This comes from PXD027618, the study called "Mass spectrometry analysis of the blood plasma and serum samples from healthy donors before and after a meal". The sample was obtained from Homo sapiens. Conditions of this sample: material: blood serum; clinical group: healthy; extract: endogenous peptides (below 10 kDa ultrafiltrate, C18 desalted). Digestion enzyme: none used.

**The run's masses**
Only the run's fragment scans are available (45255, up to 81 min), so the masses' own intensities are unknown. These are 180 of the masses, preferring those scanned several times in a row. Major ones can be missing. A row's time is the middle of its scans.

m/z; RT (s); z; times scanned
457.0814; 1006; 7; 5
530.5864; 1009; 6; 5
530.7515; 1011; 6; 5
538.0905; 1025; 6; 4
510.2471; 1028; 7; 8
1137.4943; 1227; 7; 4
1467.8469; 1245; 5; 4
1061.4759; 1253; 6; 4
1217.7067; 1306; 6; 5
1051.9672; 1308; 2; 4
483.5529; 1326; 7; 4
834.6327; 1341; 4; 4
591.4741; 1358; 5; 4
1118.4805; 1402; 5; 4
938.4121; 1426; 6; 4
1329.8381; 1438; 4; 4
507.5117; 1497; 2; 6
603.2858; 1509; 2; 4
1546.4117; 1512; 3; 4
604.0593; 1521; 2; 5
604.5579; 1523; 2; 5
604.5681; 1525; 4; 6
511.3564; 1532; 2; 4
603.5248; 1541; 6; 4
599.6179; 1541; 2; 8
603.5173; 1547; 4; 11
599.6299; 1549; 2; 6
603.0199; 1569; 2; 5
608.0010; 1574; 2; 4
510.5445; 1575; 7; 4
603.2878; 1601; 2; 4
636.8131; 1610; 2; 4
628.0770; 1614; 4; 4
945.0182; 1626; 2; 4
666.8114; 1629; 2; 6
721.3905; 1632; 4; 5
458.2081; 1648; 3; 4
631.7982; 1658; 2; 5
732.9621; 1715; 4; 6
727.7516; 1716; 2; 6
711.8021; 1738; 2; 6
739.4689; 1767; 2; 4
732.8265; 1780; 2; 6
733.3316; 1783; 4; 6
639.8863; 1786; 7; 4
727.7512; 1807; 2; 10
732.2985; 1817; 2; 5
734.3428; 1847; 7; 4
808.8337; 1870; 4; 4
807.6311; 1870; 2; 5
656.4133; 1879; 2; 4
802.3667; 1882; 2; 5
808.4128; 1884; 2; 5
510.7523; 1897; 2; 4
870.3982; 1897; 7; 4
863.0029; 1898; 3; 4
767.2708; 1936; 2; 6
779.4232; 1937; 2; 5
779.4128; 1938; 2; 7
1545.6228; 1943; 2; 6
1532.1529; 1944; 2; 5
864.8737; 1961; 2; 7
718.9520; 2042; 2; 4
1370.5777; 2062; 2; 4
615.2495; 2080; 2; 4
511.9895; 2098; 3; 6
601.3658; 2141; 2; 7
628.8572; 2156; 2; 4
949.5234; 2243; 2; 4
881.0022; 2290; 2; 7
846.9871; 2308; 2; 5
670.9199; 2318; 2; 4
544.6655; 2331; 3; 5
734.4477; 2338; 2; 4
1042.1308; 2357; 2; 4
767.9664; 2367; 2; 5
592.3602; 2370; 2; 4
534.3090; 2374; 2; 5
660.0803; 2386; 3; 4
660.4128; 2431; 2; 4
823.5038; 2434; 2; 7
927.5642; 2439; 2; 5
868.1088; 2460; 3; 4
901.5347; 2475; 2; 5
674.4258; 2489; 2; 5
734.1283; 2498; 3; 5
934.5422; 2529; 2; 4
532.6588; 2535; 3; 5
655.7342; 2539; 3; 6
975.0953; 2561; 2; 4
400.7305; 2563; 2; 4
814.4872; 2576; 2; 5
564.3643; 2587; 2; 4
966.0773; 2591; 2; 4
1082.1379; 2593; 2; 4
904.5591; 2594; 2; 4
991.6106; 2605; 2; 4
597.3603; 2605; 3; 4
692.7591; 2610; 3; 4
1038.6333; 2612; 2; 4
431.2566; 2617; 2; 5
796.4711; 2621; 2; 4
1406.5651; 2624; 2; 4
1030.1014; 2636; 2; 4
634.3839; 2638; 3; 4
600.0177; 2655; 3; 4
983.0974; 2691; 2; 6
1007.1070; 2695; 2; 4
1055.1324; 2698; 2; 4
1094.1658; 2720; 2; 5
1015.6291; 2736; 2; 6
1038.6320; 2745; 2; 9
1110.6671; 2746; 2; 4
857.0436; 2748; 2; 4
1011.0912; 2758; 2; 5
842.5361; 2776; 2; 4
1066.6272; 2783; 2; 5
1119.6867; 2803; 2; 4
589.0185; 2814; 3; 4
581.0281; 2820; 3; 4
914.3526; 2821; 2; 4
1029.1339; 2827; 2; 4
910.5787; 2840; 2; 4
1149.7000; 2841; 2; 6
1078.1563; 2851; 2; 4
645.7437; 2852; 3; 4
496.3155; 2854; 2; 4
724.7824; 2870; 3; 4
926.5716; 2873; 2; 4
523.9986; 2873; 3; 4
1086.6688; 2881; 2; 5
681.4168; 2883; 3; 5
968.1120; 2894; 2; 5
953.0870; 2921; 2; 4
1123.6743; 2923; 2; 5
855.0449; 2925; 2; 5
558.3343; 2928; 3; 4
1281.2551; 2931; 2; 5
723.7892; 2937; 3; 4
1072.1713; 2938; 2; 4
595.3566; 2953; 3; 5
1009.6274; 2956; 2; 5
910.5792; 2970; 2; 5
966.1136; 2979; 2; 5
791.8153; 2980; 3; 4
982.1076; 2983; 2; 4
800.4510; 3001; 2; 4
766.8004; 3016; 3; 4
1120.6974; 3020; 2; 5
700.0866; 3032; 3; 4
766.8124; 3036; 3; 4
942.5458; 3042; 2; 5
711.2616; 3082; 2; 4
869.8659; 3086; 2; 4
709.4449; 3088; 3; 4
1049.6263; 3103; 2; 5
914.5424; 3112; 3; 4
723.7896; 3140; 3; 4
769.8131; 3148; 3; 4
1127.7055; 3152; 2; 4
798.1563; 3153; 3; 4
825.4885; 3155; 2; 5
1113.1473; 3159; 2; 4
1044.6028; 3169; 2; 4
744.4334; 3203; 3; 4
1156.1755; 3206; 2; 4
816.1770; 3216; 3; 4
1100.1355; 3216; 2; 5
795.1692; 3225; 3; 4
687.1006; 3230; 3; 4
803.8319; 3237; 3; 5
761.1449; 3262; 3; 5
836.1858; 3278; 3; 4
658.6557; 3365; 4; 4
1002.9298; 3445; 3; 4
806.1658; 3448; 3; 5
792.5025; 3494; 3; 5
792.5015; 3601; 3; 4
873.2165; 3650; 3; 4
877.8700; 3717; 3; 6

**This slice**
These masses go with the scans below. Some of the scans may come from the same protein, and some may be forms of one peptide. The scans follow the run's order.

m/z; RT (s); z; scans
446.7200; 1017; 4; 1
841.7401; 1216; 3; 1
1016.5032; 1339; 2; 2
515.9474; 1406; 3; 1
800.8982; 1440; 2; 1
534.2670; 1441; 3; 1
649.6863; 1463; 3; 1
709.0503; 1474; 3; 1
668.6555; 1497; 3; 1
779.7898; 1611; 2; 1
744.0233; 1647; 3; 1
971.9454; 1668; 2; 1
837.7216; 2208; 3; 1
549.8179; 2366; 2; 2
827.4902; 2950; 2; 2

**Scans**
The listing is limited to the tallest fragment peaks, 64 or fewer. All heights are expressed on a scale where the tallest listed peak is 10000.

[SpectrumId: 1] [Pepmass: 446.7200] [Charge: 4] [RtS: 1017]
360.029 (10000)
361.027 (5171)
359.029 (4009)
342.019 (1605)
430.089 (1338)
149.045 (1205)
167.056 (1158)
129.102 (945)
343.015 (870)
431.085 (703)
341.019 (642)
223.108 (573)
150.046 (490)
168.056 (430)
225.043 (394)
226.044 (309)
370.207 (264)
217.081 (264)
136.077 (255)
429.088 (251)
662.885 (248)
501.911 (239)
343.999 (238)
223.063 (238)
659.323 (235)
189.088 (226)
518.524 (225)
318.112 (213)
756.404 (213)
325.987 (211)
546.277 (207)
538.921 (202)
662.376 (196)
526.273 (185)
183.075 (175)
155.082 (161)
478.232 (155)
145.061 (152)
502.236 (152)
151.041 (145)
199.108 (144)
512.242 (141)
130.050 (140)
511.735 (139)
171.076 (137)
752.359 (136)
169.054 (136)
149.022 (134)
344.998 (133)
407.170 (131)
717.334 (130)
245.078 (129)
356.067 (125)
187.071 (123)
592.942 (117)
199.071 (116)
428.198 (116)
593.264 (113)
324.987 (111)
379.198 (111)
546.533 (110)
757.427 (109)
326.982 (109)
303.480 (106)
Ions assigned: none made
Putative peptide: none found

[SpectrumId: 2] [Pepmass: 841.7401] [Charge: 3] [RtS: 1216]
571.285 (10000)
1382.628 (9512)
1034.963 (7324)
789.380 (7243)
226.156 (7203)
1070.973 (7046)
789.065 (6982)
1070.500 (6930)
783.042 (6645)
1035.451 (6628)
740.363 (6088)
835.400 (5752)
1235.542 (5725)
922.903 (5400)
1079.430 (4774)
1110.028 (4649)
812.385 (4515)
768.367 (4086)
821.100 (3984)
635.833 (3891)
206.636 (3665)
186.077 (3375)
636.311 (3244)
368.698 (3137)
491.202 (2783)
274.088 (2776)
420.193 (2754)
Ions assigned: {"571.285": "b_12^2+", "1382.628": "y_12", "1034.963": "y_19^2+", "226.156": "internal PK", "1070.500": "y_20^2+", "1035.451": "y_19^2+ isotope", "1235.542": "y_11", "922.903": "y_17^2+", "1079.430": "y_9", "1110.028": "b_21^2+", "635.833": "b_13-H2O^2+", "636.311": "b_13-NH3^2+", "368.698": "b_8^2+", "420.193": "y_4"}
Putative peptide: TGPKASHGYGGKFGVEQDRMDKSA
Confidence: 90%

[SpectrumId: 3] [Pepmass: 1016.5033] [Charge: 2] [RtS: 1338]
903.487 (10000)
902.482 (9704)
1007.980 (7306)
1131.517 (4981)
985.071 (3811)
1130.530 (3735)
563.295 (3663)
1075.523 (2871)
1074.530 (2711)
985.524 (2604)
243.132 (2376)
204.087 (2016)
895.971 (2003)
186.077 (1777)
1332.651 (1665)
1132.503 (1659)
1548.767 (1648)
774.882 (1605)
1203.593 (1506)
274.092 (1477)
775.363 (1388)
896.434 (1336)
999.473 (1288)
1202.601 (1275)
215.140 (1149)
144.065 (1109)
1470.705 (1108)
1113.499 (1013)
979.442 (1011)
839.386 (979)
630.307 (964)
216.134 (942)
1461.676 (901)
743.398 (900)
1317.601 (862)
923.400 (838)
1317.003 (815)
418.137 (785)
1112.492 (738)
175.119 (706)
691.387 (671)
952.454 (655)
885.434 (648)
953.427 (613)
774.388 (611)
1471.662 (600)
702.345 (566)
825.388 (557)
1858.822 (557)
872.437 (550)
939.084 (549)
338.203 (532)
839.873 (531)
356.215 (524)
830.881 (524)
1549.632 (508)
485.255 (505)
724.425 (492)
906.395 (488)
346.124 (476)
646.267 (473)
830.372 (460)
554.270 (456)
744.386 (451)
Ions assigned: {"903.487": "y_8 isotope", "902.482": "y_8", "1007.980": "p-NH3^2+", "1131.517": "b_10 isotope", "1130.530": "b_10", "563.295": "y_5", "1075.523": "y_10 isotope", "1074.530": "y_10", "243.132": "b_2", "1132.503": "b_10 2nd isotope", "1548.767": "b_14-H2O", "774.882": "b_14-H2O^2+", "1203.593": "y_11 isotope", "775.363": "b_14-NH3^2+", "999.473": "y_9-H2O", "1202.601": "y_11", "215.140": "a_2", "1113.499": "b_10-NH3", "1112.492": "b_10-H2O", "175.119": "y_1", "691.387": "y_6", "885.434": "y_8-NH3", "774.388": "y_14^2+", "338.203": "b_3-H2O", "356.215": "b_3", "485.255": "b_4", "346.124": "internal ESE", "830.372": "b_7", "554.270": "b_5-H2O"}
Putative peptide: EILESEEKGDPNKPSGFR
Confidence: 99%

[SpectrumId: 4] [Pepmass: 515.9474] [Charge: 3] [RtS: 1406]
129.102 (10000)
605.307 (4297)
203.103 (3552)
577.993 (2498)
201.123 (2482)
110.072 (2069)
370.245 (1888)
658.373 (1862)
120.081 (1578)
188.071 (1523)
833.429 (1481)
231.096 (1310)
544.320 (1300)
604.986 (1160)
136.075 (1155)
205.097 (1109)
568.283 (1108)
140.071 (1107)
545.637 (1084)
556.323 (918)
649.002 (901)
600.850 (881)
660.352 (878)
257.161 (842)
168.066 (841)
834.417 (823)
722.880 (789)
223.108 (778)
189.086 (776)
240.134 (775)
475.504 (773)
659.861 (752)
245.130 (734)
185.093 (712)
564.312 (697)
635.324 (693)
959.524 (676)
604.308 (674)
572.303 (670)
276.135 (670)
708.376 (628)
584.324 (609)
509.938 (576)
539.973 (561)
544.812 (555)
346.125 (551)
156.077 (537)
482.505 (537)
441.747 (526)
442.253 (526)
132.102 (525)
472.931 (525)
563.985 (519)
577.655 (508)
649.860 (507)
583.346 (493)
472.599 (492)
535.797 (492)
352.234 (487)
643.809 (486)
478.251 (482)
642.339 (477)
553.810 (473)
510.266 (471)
Ions assigned: {"203.103": "a_2", "658.373": "y_11^2+", "231.096": "b_2", "544.320": "y_9^2+", "205.097": "y_1", "600.850": "y_10^2+", "722.880": "y_12^2+", "959.524": "y_8", "604.308": "y_5", "276.135": "y_2", "509.938": "p-H2O^3+", "346.125": "b_3", "649.860": "y_11-NH3^2+", "535.797": "y_9-NH3^2+", "510.266": "p-NH3^3+"}
Putative peptide: TEDIKLNKAEKAW
Confidence: 99%

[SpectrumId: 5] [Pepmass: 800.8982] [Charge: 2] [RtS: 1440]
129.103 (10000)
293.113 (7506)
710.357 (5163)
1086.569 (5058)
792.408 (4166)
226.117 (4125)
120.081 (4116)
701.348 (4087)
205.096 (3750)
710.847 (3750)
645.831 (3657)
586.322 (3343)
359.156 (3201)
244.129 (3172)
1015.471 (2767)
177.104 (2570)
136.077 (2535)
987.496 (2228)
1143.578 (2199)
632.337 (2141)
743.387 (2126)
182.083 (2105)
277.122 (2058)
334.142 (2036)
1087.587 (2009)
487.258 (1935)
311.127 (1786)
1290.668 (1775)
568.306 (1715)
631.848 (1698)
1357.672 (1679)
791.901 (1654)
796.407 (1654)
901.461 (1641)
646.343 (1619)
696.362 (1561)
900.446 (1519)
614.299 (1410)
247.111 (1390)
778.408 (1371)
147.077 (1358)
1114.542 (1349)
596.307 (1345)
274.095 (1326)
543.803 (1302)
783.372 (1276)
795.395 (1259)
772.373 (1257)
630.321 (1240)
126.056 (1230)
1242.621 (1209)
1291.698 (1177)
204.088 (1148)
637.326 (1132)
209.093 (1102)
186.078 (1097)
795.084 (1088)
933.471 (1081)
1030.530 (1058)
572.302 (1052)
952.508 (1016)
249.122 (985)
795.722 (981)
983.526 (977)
Ions assigned: {"293.113": "y_2-H2O", "710.357": "b_13^2+", "1086.569": "b_10", "792.408": "p-NH3^2+", "226.117": "b_2-H2O", "120.081": "imm F", "701.348": "b_6", "205.096": "internal GF", "710.847": "b_13^2+ isotope", "645.831": "b_12^2+", "586.322": "b_5", "359.156": "b_3", "244.129": "b_2", "1015.471": "y_9", "177.104": "internal GF-CO", "136.077": "imm Y", "987.496": "b_9", "1143.578": "b_11", "743.387": "y_13^2+", "182.083": "y_1", "277.122": "internal FE", "334.142": "internal GFE", "1087.587": "b_10 isotope", "487.258": "b_4", "311.127": "y_2", "1290.668": "b_12", "568.306": "b_5-H2O", "1357.672": "y_12", "791.901": "p-H2O^2+", "901.461": "y_8 isotope", "646.343": "b_12^2+ isotope", "900.446": "y_8", "614.299": "y_5", "1114.542": "y_10", "543.803": "b_10^2+", "772.373": "y_7", "1242.621": "y_11", "637.326": "b_12-NH3^2+", "572.302": "b_11^2+", "249.122": "internal FE-CO"}
Putative peptide: DKDKVDKSAVGFEY
Confidence: 99%

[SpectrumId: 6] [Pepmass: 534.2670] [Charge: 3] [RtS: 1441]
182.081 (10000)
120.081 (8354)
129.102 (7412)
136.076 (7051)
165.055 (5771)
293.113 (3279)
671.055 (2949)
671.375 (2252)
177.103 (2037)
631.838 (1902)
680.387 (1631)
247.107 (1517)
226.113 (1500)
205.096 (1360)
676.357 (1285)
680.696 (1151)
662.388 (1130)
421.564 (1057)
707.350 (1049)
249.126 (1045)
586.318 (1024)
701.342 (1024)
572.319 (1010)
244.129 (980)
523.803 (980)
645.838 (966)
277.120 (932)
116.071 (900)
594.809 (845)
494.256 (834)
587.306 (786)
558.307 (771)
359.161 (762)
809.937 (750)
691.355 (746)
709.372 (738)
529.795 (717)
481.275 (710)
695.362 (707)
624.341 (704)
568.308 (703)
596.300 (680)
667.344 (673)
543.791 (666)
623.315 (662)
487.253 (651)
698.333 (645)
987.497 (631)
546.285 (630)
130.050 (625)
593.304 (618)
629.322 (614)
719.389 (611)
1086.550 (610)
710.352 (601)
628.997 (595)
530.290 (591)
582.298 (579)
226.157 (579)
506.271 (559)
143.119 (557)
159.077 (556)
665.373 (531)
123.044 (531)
Same neutral mass as scan 5, at another charge and at about the same time. Recurring here: scan 5's b_5, b_6, b_9, b_10, b_10^2+, b_12^2+, b_13^2+ and y_1.
Ions assigned: {"182.081": "y_1", "120.081": "imm F", "136.076": "imm Y", "293.113": "y_2-H2O", "177.103": "internal GF-CO", "226.113": "b_2-H2O", "205.096": "internal GF", "249.126": "internal FE-CO", "586.318": "b_5", "701.342": "b_6", "572.319": "b_11^2+", "244.129": "b_2", "645.838": "b_12^2+", "277.120": "internal FE", "494.256": "b_9^2+", "359.161": "b_3", "568.308": "b_5-H2O", "543.791": "b_10^2+", "487.253": "b_4", "987.497": "b_9", "1086.550": "b_10", "710.352": "b_13^2+", "159.077": "internal SA"}
Putative peptide: DKDKVDKSAVGFEY
Confidence: 99%

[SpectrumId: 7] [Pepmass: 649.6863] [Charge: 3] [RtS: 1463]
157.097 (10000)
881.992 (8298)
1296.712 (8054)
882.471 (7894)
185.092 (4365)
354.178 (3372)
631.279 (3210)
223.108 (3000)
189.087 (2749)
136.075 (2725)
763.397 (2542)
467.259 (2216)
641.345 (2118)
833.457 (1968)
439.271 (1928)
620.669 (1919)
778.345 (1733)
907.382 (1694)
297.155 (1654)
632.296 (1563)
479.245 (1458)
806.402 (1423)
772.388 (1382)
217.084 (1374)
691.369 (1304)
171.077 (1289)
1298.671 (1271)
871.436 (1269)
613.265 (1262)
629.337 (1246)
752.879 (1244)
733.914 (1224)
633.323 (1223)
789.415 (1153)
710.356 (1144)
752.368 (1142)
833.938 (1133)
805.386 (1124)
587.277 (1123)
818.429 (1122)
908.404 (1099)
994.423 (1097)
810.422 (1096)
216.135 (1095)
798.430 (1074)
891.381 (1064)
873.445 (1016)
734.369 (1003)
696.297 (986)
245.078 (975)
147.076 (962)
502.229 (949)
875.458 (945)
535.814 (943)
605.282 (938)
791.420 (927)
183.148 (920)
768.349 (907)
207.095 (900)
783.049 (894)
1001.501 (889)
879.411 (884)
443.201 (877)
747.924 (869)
Ions assigned: {"157.097": "a_2", "881.992": "y_16^2+", "1296.712": "y_11", "185.092": "b_2", "354.178": "internal PAQG", "136.075": "imm Y", "467.259": "internal PAQGI", "833.457": "y_15^2+", "620.669": "y_17^3+", "297.155": "internal PAQ", "479.245": "y_4", "733.914": "y_13^2+", "633.323": "b_7-H2O", "789.415": "y_14-NH3^2+", "535.814": "y_9^2+"}
Putative peptide: SPPAQGIPEAKVRHPLSY
Confidence: 90%

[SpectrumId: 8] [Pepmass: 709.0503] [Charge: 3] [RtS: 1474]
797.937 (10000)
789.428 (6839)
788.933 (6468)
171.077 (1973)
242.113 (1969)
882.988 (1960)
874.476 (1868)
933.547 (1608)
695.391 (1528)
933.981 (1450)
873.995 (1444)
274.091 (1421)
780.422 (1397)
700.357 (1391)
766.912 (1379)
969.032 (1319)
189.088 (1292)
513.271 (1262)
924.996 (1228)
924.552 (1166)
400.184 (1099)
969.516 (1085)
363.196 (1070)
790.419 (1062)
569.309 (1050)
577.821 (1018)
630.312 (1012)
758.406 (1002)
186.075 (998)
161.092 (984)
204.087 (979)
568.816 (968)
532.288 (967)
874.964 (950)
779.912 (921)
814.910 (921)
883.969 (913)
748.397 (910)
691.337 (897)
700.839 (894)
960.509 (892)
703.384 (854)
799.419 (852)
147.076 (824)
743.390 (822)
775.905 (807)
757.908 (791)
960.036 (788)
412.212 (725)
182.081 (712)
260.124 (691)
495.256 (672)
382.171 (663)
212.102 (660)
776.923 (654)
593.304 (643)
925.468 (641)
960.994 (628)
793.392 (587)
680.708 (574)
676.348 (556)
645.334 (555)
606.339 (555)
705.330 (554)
Ions assigned: {"797.937": "y_14^2+", "789.428": "y_14-NH3^2+", "788.933": "y_14-H2O^2+", "171.077": "b_2-H2O", "242.113": "b_3-H2O", "882.988": "y_16^2+", "874.476": "y_16-NH3^2+", "873.995": "y_16-H2O^2+", "969.032": "y_18^2+", "189.088": "b_2", "513.271": "b_6-H2O", "924.996": "y_17-NH3^2+", "400.184": "b_5-H2O", "969.516": "y_8-NH3", "363.196": "y_3", "790.419": "y_6", "569.309": "y_10-NH3^2+", "577.821": "y_10^2+", "161.092": "a_2", "568.816": "y_10-H2O^2+", "874.964": "y_16-NH3^2+ isotope", "960.509": "y_18-NH3^2+", "703.384": "p-NH3^3+", "960.036": "b_18^2+", "260.124": "b_3", "960.994": "y_18-NH3^2+ isotope"}
Putative peptide: TSATGLPTLEPAPVRRDRST
Confidence: 90%

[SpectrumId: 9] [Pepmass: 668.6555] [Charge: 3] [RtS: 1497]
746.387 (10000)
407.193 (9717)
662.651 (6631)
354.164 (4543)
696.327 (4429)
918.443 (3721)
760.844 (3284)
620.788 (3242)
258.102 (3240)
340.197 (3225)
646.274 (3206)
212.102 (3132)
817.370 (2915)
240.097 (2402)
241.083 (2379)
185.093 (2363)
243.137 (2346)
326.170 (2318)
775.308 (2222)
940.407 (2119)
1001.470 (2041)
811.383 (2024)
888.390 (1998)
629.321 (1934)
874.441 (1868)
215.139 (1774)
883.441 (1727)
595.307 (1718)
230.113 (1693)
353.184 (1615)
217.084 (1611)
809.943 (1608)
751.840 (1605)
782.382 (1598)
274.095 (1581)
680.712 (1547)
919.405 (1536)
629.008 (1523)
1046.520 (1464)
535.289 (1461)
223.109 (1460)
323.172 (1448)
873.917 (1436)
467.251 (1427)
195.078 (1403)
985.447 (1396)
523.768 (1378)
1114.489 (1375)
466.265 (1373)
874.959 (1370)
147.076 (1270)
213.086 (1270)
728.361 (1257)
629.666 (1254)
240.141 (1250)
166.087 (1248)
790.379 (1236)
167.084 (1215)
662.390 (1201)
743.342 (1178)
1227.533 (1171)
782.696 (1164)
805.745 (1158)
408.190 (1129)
Ions assigned: {"746.387": "y_7", "407.193": "y_4", "662.651": "p-H2O^3+", "354.164": "b_3-NH3", "696.327": "y_13^2+", "918.443": "y_9", "760.844": "y_14^2+", "620.788": "b_11-H2O^2+", "258.102": "b_2", "340.197": "internal PNK", "212.102": "internal PN", "817.370": "y_15^2+", "240.097": "b_2-H2O", "241.083": "b_2-NH3", "185.093": "internal PS", "243.137": "internal EI", "940.407": "b_8-H2O", "811.383": "b_7-H2O", "215.139": "internal EI-CO", "595.307": "b_5-H2O", "230.113": "a_2", "353.184": "b_3-H2O", "217.084": "internal ES", "751.840": "y_14-H2O^2+", "1046.520": "y_10", "535.289": "y_5", "223.109": "y_2", "873.917": "y_16^2+", "467.251": "b_4-NH3", "523.768": "y_10^2+", "466.265": "b_4-H2O", "213.086": "internal DP", "728.361": "y_7-H2O", "166.087": "y_1", "790.379": "b_14-H2O^2+", "167.084": "internal PS-H2O", "408.190": "y_4 isotope"}
Putative peptide: QEILESEEKGDPNKPSGF
Confidence: 99%

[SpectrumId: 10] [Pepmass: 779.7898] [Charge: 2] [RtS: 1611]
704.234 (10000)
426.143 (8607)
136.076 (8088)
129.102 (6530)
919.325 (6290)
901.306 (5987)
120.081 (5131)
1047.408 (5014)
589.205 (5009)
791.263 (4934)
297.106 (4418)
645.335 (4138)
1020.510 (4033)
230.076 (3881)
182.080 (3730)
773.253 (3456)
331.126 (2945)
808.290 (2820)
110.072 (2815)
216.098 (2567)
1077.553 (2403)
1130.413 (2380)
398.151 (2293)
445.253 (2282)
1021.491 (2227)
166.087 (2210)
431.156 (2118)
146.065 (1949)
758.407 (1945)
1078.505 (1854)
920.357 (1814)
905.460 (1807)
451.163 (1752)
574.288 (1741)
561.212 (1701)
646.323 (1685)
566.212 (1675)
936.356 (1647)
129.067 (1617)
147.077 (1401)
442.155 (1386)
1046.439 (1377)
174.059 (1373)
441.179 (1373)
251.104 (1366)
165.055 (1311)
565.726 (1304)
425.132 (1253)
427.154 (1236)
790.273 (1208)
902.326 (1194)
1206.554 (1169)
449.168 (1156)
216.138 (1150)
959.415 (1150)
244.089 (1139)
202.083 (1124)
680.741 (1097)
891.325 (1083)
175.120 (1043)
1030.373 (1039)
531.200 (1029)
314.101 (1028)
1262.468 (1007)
Ions assigned: {"704.234": "b_5", "426.143": "b_3", "136.076": "imm Y", "919.325": "b_7", "901.306": "b_7-H2O", "589.205": "b_4", "791.263": "b_6", "297.106": "y_2", "230.076": "internal ND", "182.080": "y_1", "773.253": "b_6-H2O", "331.126": "internal DSQ", "110.072": "imm H", "216.098": "internal SQ", "1130.413": "b_9-H2O", "398.151": "a_3", "146.065": "a_1", "451.163": "b_7-H2O^2+", "561.212": "a_4", "566.212": "b_9-NH3^2+", "174.059": "b_1", "427.154": "b_3 isotope", "202.083": "internal ND-CO", "680.741": "b_11-NH3^2+", "891.325": "a_7", "1262.468": "b_10"}
Putative peptide: [Acetyl]-MDHYDSQQTNDY
Confidence: 99%

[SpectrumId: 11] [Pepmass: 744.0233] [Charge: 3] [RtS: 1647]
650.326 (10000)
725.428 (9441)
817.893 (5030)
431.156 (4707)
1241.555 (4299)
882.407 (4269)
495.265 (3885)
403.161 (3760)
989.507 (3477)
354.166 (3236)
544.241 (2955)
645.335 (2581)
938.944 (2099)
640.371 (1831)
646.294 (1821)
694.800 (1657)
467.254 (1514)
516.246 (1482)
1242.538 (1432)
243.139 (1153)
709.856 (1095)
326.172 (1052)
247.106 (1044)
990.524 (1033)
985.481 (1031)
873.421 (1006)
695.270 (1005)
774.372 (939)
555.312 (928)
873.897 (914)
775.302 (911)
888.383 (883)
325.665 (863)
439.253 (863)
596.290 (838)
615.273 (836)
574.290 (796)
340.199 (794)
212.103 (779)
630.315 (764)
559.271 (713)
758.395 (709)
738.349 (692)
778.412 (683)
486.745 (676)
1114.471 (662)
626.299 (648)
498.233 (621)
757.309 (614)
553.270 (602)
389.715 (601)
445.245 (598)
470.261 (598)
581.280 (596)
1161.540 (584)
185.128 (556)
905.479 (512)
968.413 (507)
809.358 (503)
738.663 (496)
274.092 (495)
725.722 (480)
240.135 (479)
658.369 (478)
Ions assigned: {"650.326": "y_6", "817.893": "y_15^2+", "1241.555": "b_11", "882.407": "y_16^2+", "495.265": "y_9^2+", "989.507": "y_9", "354.166": "b_3", "544.241": "y_10-NH3^2+", "645.335": "y_12^2+", "938.944": "y_17^2+", "467.254": "b_4", "1242.538": "b_11 isotope", "709.856": "y_13^2+", "326.172": "a_3", "990.524": "y_9 isotope", "873.421": "y_16-H2O^2+", "774.372": "y_14^2+", "873.897": "b_16-H2O^2+", "325.665": "y_6^2+", "439.253": "a_4", "596.290": "b_5", "340.199": "internal PNK", "212.103": "internal PN", "738.349": "p-NH3^3+", "778.412": "y_7", "486.745": "y_9-NH3^2+", "626.299": "y_17^3+", "553.270": "y_5", "389.715": "y_7^2+", "581.280": "y_11^2+", "1161.540": "y_11", "809.358": "y_15-NH3^2+"}
Putative peptide: [Gln->pyro-Glu]-QEILESEEKGDPNKPSGFRS
Confidence: 99%

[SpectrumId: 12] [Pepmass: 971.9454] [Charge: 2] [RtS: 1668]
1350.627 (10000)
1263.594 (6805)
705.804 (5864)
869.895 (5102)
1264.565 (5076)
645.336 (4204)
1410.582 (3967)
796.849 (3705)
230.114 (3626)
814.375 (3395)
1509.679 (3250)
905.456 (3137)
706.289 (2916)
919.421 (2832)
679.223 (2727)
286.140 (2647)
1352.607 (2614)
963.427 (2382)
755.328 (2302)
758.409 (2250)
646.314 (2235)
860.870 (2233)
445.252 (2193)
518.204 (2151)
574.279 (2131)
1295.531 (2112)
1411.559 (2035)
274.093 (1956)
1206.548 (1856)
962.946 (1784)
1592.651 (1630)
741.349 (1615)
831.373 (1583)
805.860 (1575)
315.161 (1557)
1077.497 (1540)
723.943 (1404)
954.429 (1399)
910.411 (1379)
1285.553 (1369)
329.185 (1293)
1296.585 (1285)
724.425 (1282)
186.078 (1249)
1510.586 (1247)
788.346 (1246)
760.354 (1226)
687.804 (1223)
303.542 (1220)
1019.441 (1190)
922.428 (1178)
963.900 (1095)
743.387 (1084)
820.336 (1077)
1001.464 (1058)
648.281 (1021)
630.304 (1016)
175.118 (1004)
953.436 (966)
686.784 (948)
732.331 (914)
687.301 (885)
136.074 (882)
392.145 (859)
Ions assigned: {"705.804": "b_12^2+", "869.895": "b_15^2+", "1410.582": "b_12", "796.849": "b_14-H2O^2+", "230.114": "internal TQ", "814.375": "b_7-NH3", "1509.679": "b_13", "905.456": "y_16-H2O^2+", "919.421": "b_16^2+", "963.427": "p-NH3^2+", "755.328": "b_13^2+", "646.314": "b_5", "860.870": "b_15-H2O^2+", "518.204": "b_4", "1295.531": "b_11", "962.946": "p-H2O^2+", "1592.651": "b_14-H2O", "831.373": "b_7", "805.860": "b_14^2+", "315.161": "y_3-H2O", "910.411": "b_16-H2O^2+", "329.185": "internal VTQ", "760.354": "b_6", "1019.441": "b_9", "1001.464": "b_9-H2O", "648.281": "b_11^2+", "630.304": "y_6-H2O", "392.145": "internal FED"}
Putative peptide: DRMDKNASTFEDVTQVS
Confidence: 99%

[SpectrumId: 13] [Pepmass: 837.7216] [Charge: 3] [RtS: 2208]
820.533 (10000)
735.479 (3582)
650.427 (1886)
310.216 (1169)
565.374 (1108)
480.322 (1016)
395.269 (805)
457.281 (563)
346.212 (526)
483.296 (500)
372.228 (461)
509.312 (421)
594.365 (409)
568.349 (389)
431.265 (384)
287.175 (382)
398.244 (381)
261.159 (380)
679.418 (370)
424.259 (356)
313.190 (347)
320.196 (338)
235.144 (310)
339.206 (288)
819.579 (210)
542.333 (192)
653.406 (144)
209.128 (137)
Ions assigned: none made
Putative peptide: RGPVSGTEPEPVYSMEAADYREA
Confidence: 60%

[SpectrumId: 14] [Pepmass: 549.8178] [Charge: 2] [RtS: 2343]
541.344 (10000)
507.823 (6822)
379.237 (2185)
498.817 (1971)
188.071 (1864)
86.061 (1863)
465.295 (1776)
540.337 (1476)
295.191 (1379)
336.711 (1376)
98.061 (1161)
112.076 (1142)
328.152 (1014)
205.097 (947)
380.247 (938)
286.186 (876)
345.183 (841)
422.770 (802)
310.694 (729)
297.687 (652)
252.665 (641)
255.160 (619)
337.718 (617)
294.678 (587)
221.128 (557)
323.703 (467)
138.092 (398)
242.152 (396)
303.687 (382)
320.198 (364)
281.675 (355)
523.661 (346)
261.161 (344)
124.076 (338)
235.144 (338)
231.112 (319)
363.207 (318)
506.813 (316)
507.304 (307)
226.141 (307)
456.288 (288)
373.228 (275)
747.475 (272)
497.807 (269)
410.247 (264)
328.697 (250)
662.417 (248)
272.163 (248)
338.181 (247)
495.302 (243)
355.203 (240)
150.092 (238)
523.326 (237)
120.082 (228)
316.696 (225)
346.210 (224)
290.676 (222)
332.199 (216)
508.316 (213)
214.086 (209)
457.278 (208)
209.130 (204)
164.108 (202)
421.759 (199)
Ions assigned: none made
Putative peptide: no confident match

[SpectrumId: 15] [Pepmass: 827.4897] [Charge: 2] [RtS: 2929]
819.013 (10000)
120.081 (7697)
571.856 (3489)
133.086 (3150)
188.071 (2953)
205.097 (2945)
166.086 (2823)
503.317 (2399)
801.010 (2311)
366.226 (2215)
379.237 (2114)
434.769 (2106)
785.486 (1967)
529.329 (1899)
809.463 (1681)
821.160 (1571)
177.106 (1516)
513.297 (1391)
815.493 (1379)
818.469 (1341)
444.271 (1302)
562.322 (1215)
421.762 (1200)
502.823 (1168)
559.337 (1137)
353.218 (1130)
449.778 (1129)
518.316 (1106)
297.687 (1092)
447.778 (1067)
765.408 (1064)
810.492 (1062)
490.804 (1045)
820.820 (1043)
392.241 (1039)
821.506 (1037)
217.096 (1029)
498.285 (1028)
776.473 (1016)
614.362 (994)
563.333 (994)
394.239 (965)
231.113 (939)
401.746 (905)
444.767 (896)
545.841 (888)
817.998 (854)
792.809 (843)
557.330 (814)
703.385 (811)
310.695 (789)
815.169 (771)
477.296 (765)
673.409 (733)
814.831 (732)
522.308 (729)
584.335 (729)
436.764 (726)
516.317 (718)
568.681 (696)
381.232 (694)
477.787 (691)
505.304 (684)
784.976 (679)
Ions assigned: none made
Putative peptide: unassigned

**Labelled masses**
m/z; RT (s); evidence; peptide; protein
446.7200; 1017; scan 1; unassigned; -
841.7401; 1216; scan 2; TGPKASHGYGGKFGVEQDRMDKSA; CTTN
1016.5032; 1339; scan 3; EILESEEKGDPNKPSGFR; PDLIM1
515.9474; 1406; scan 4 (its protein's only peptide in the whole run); TEDIKLNKAEKAW; EIF4G1 (rests on one peptide)
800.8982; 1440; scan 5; DKDKVDKSAVGFEY; CTTN
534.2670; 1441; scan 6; DKDKVDKSAVGFEY; CTTN
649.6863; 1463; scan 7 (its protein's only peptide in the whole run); SPPAQGIPEAKVRHPLSY; VSIR (rests on one peptide)
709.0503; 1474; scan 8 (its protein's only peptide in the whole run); TSATGLPTLEPAPVRRDRST; PDE3A (rests on one peptide)
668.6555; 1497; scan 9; QEILESEEKGDPNKPSGF; PDLIM1
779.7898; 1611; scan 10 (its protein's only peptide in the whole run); [Acetyl]-MDHYDSQQTNDY; ACTN1 (rests on one peptide)
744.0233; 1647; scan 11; [Gln->pyro-Glu]-QEILESEEKGDPNKPSGFRS; PDLIM1
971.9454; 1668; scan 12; DRMDKNASTFEDVTQVS; CTTN
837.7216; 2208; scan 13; RGPVSGTEPEPVYSMEAADYREA (uncertain); CTTN, if the peptide is right
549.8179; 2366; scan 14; unassigned; -
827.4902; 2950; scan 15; unassigned; -

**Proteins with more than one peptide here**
- Scans 2, 5, 6 and 12: 3 peptides of Src substrate cortactin (CTTN, Q14247). These scans cover residues 76-99, 202-215 and 315-331 of its 550 residues. Scan 13 may belong here too.
- Scans 3, 9 and 11: 3 peptides of PDZ and LIM domain protein 1 (PDLIM1, O00151). These scans cover residues 220-239 of its 329 residues.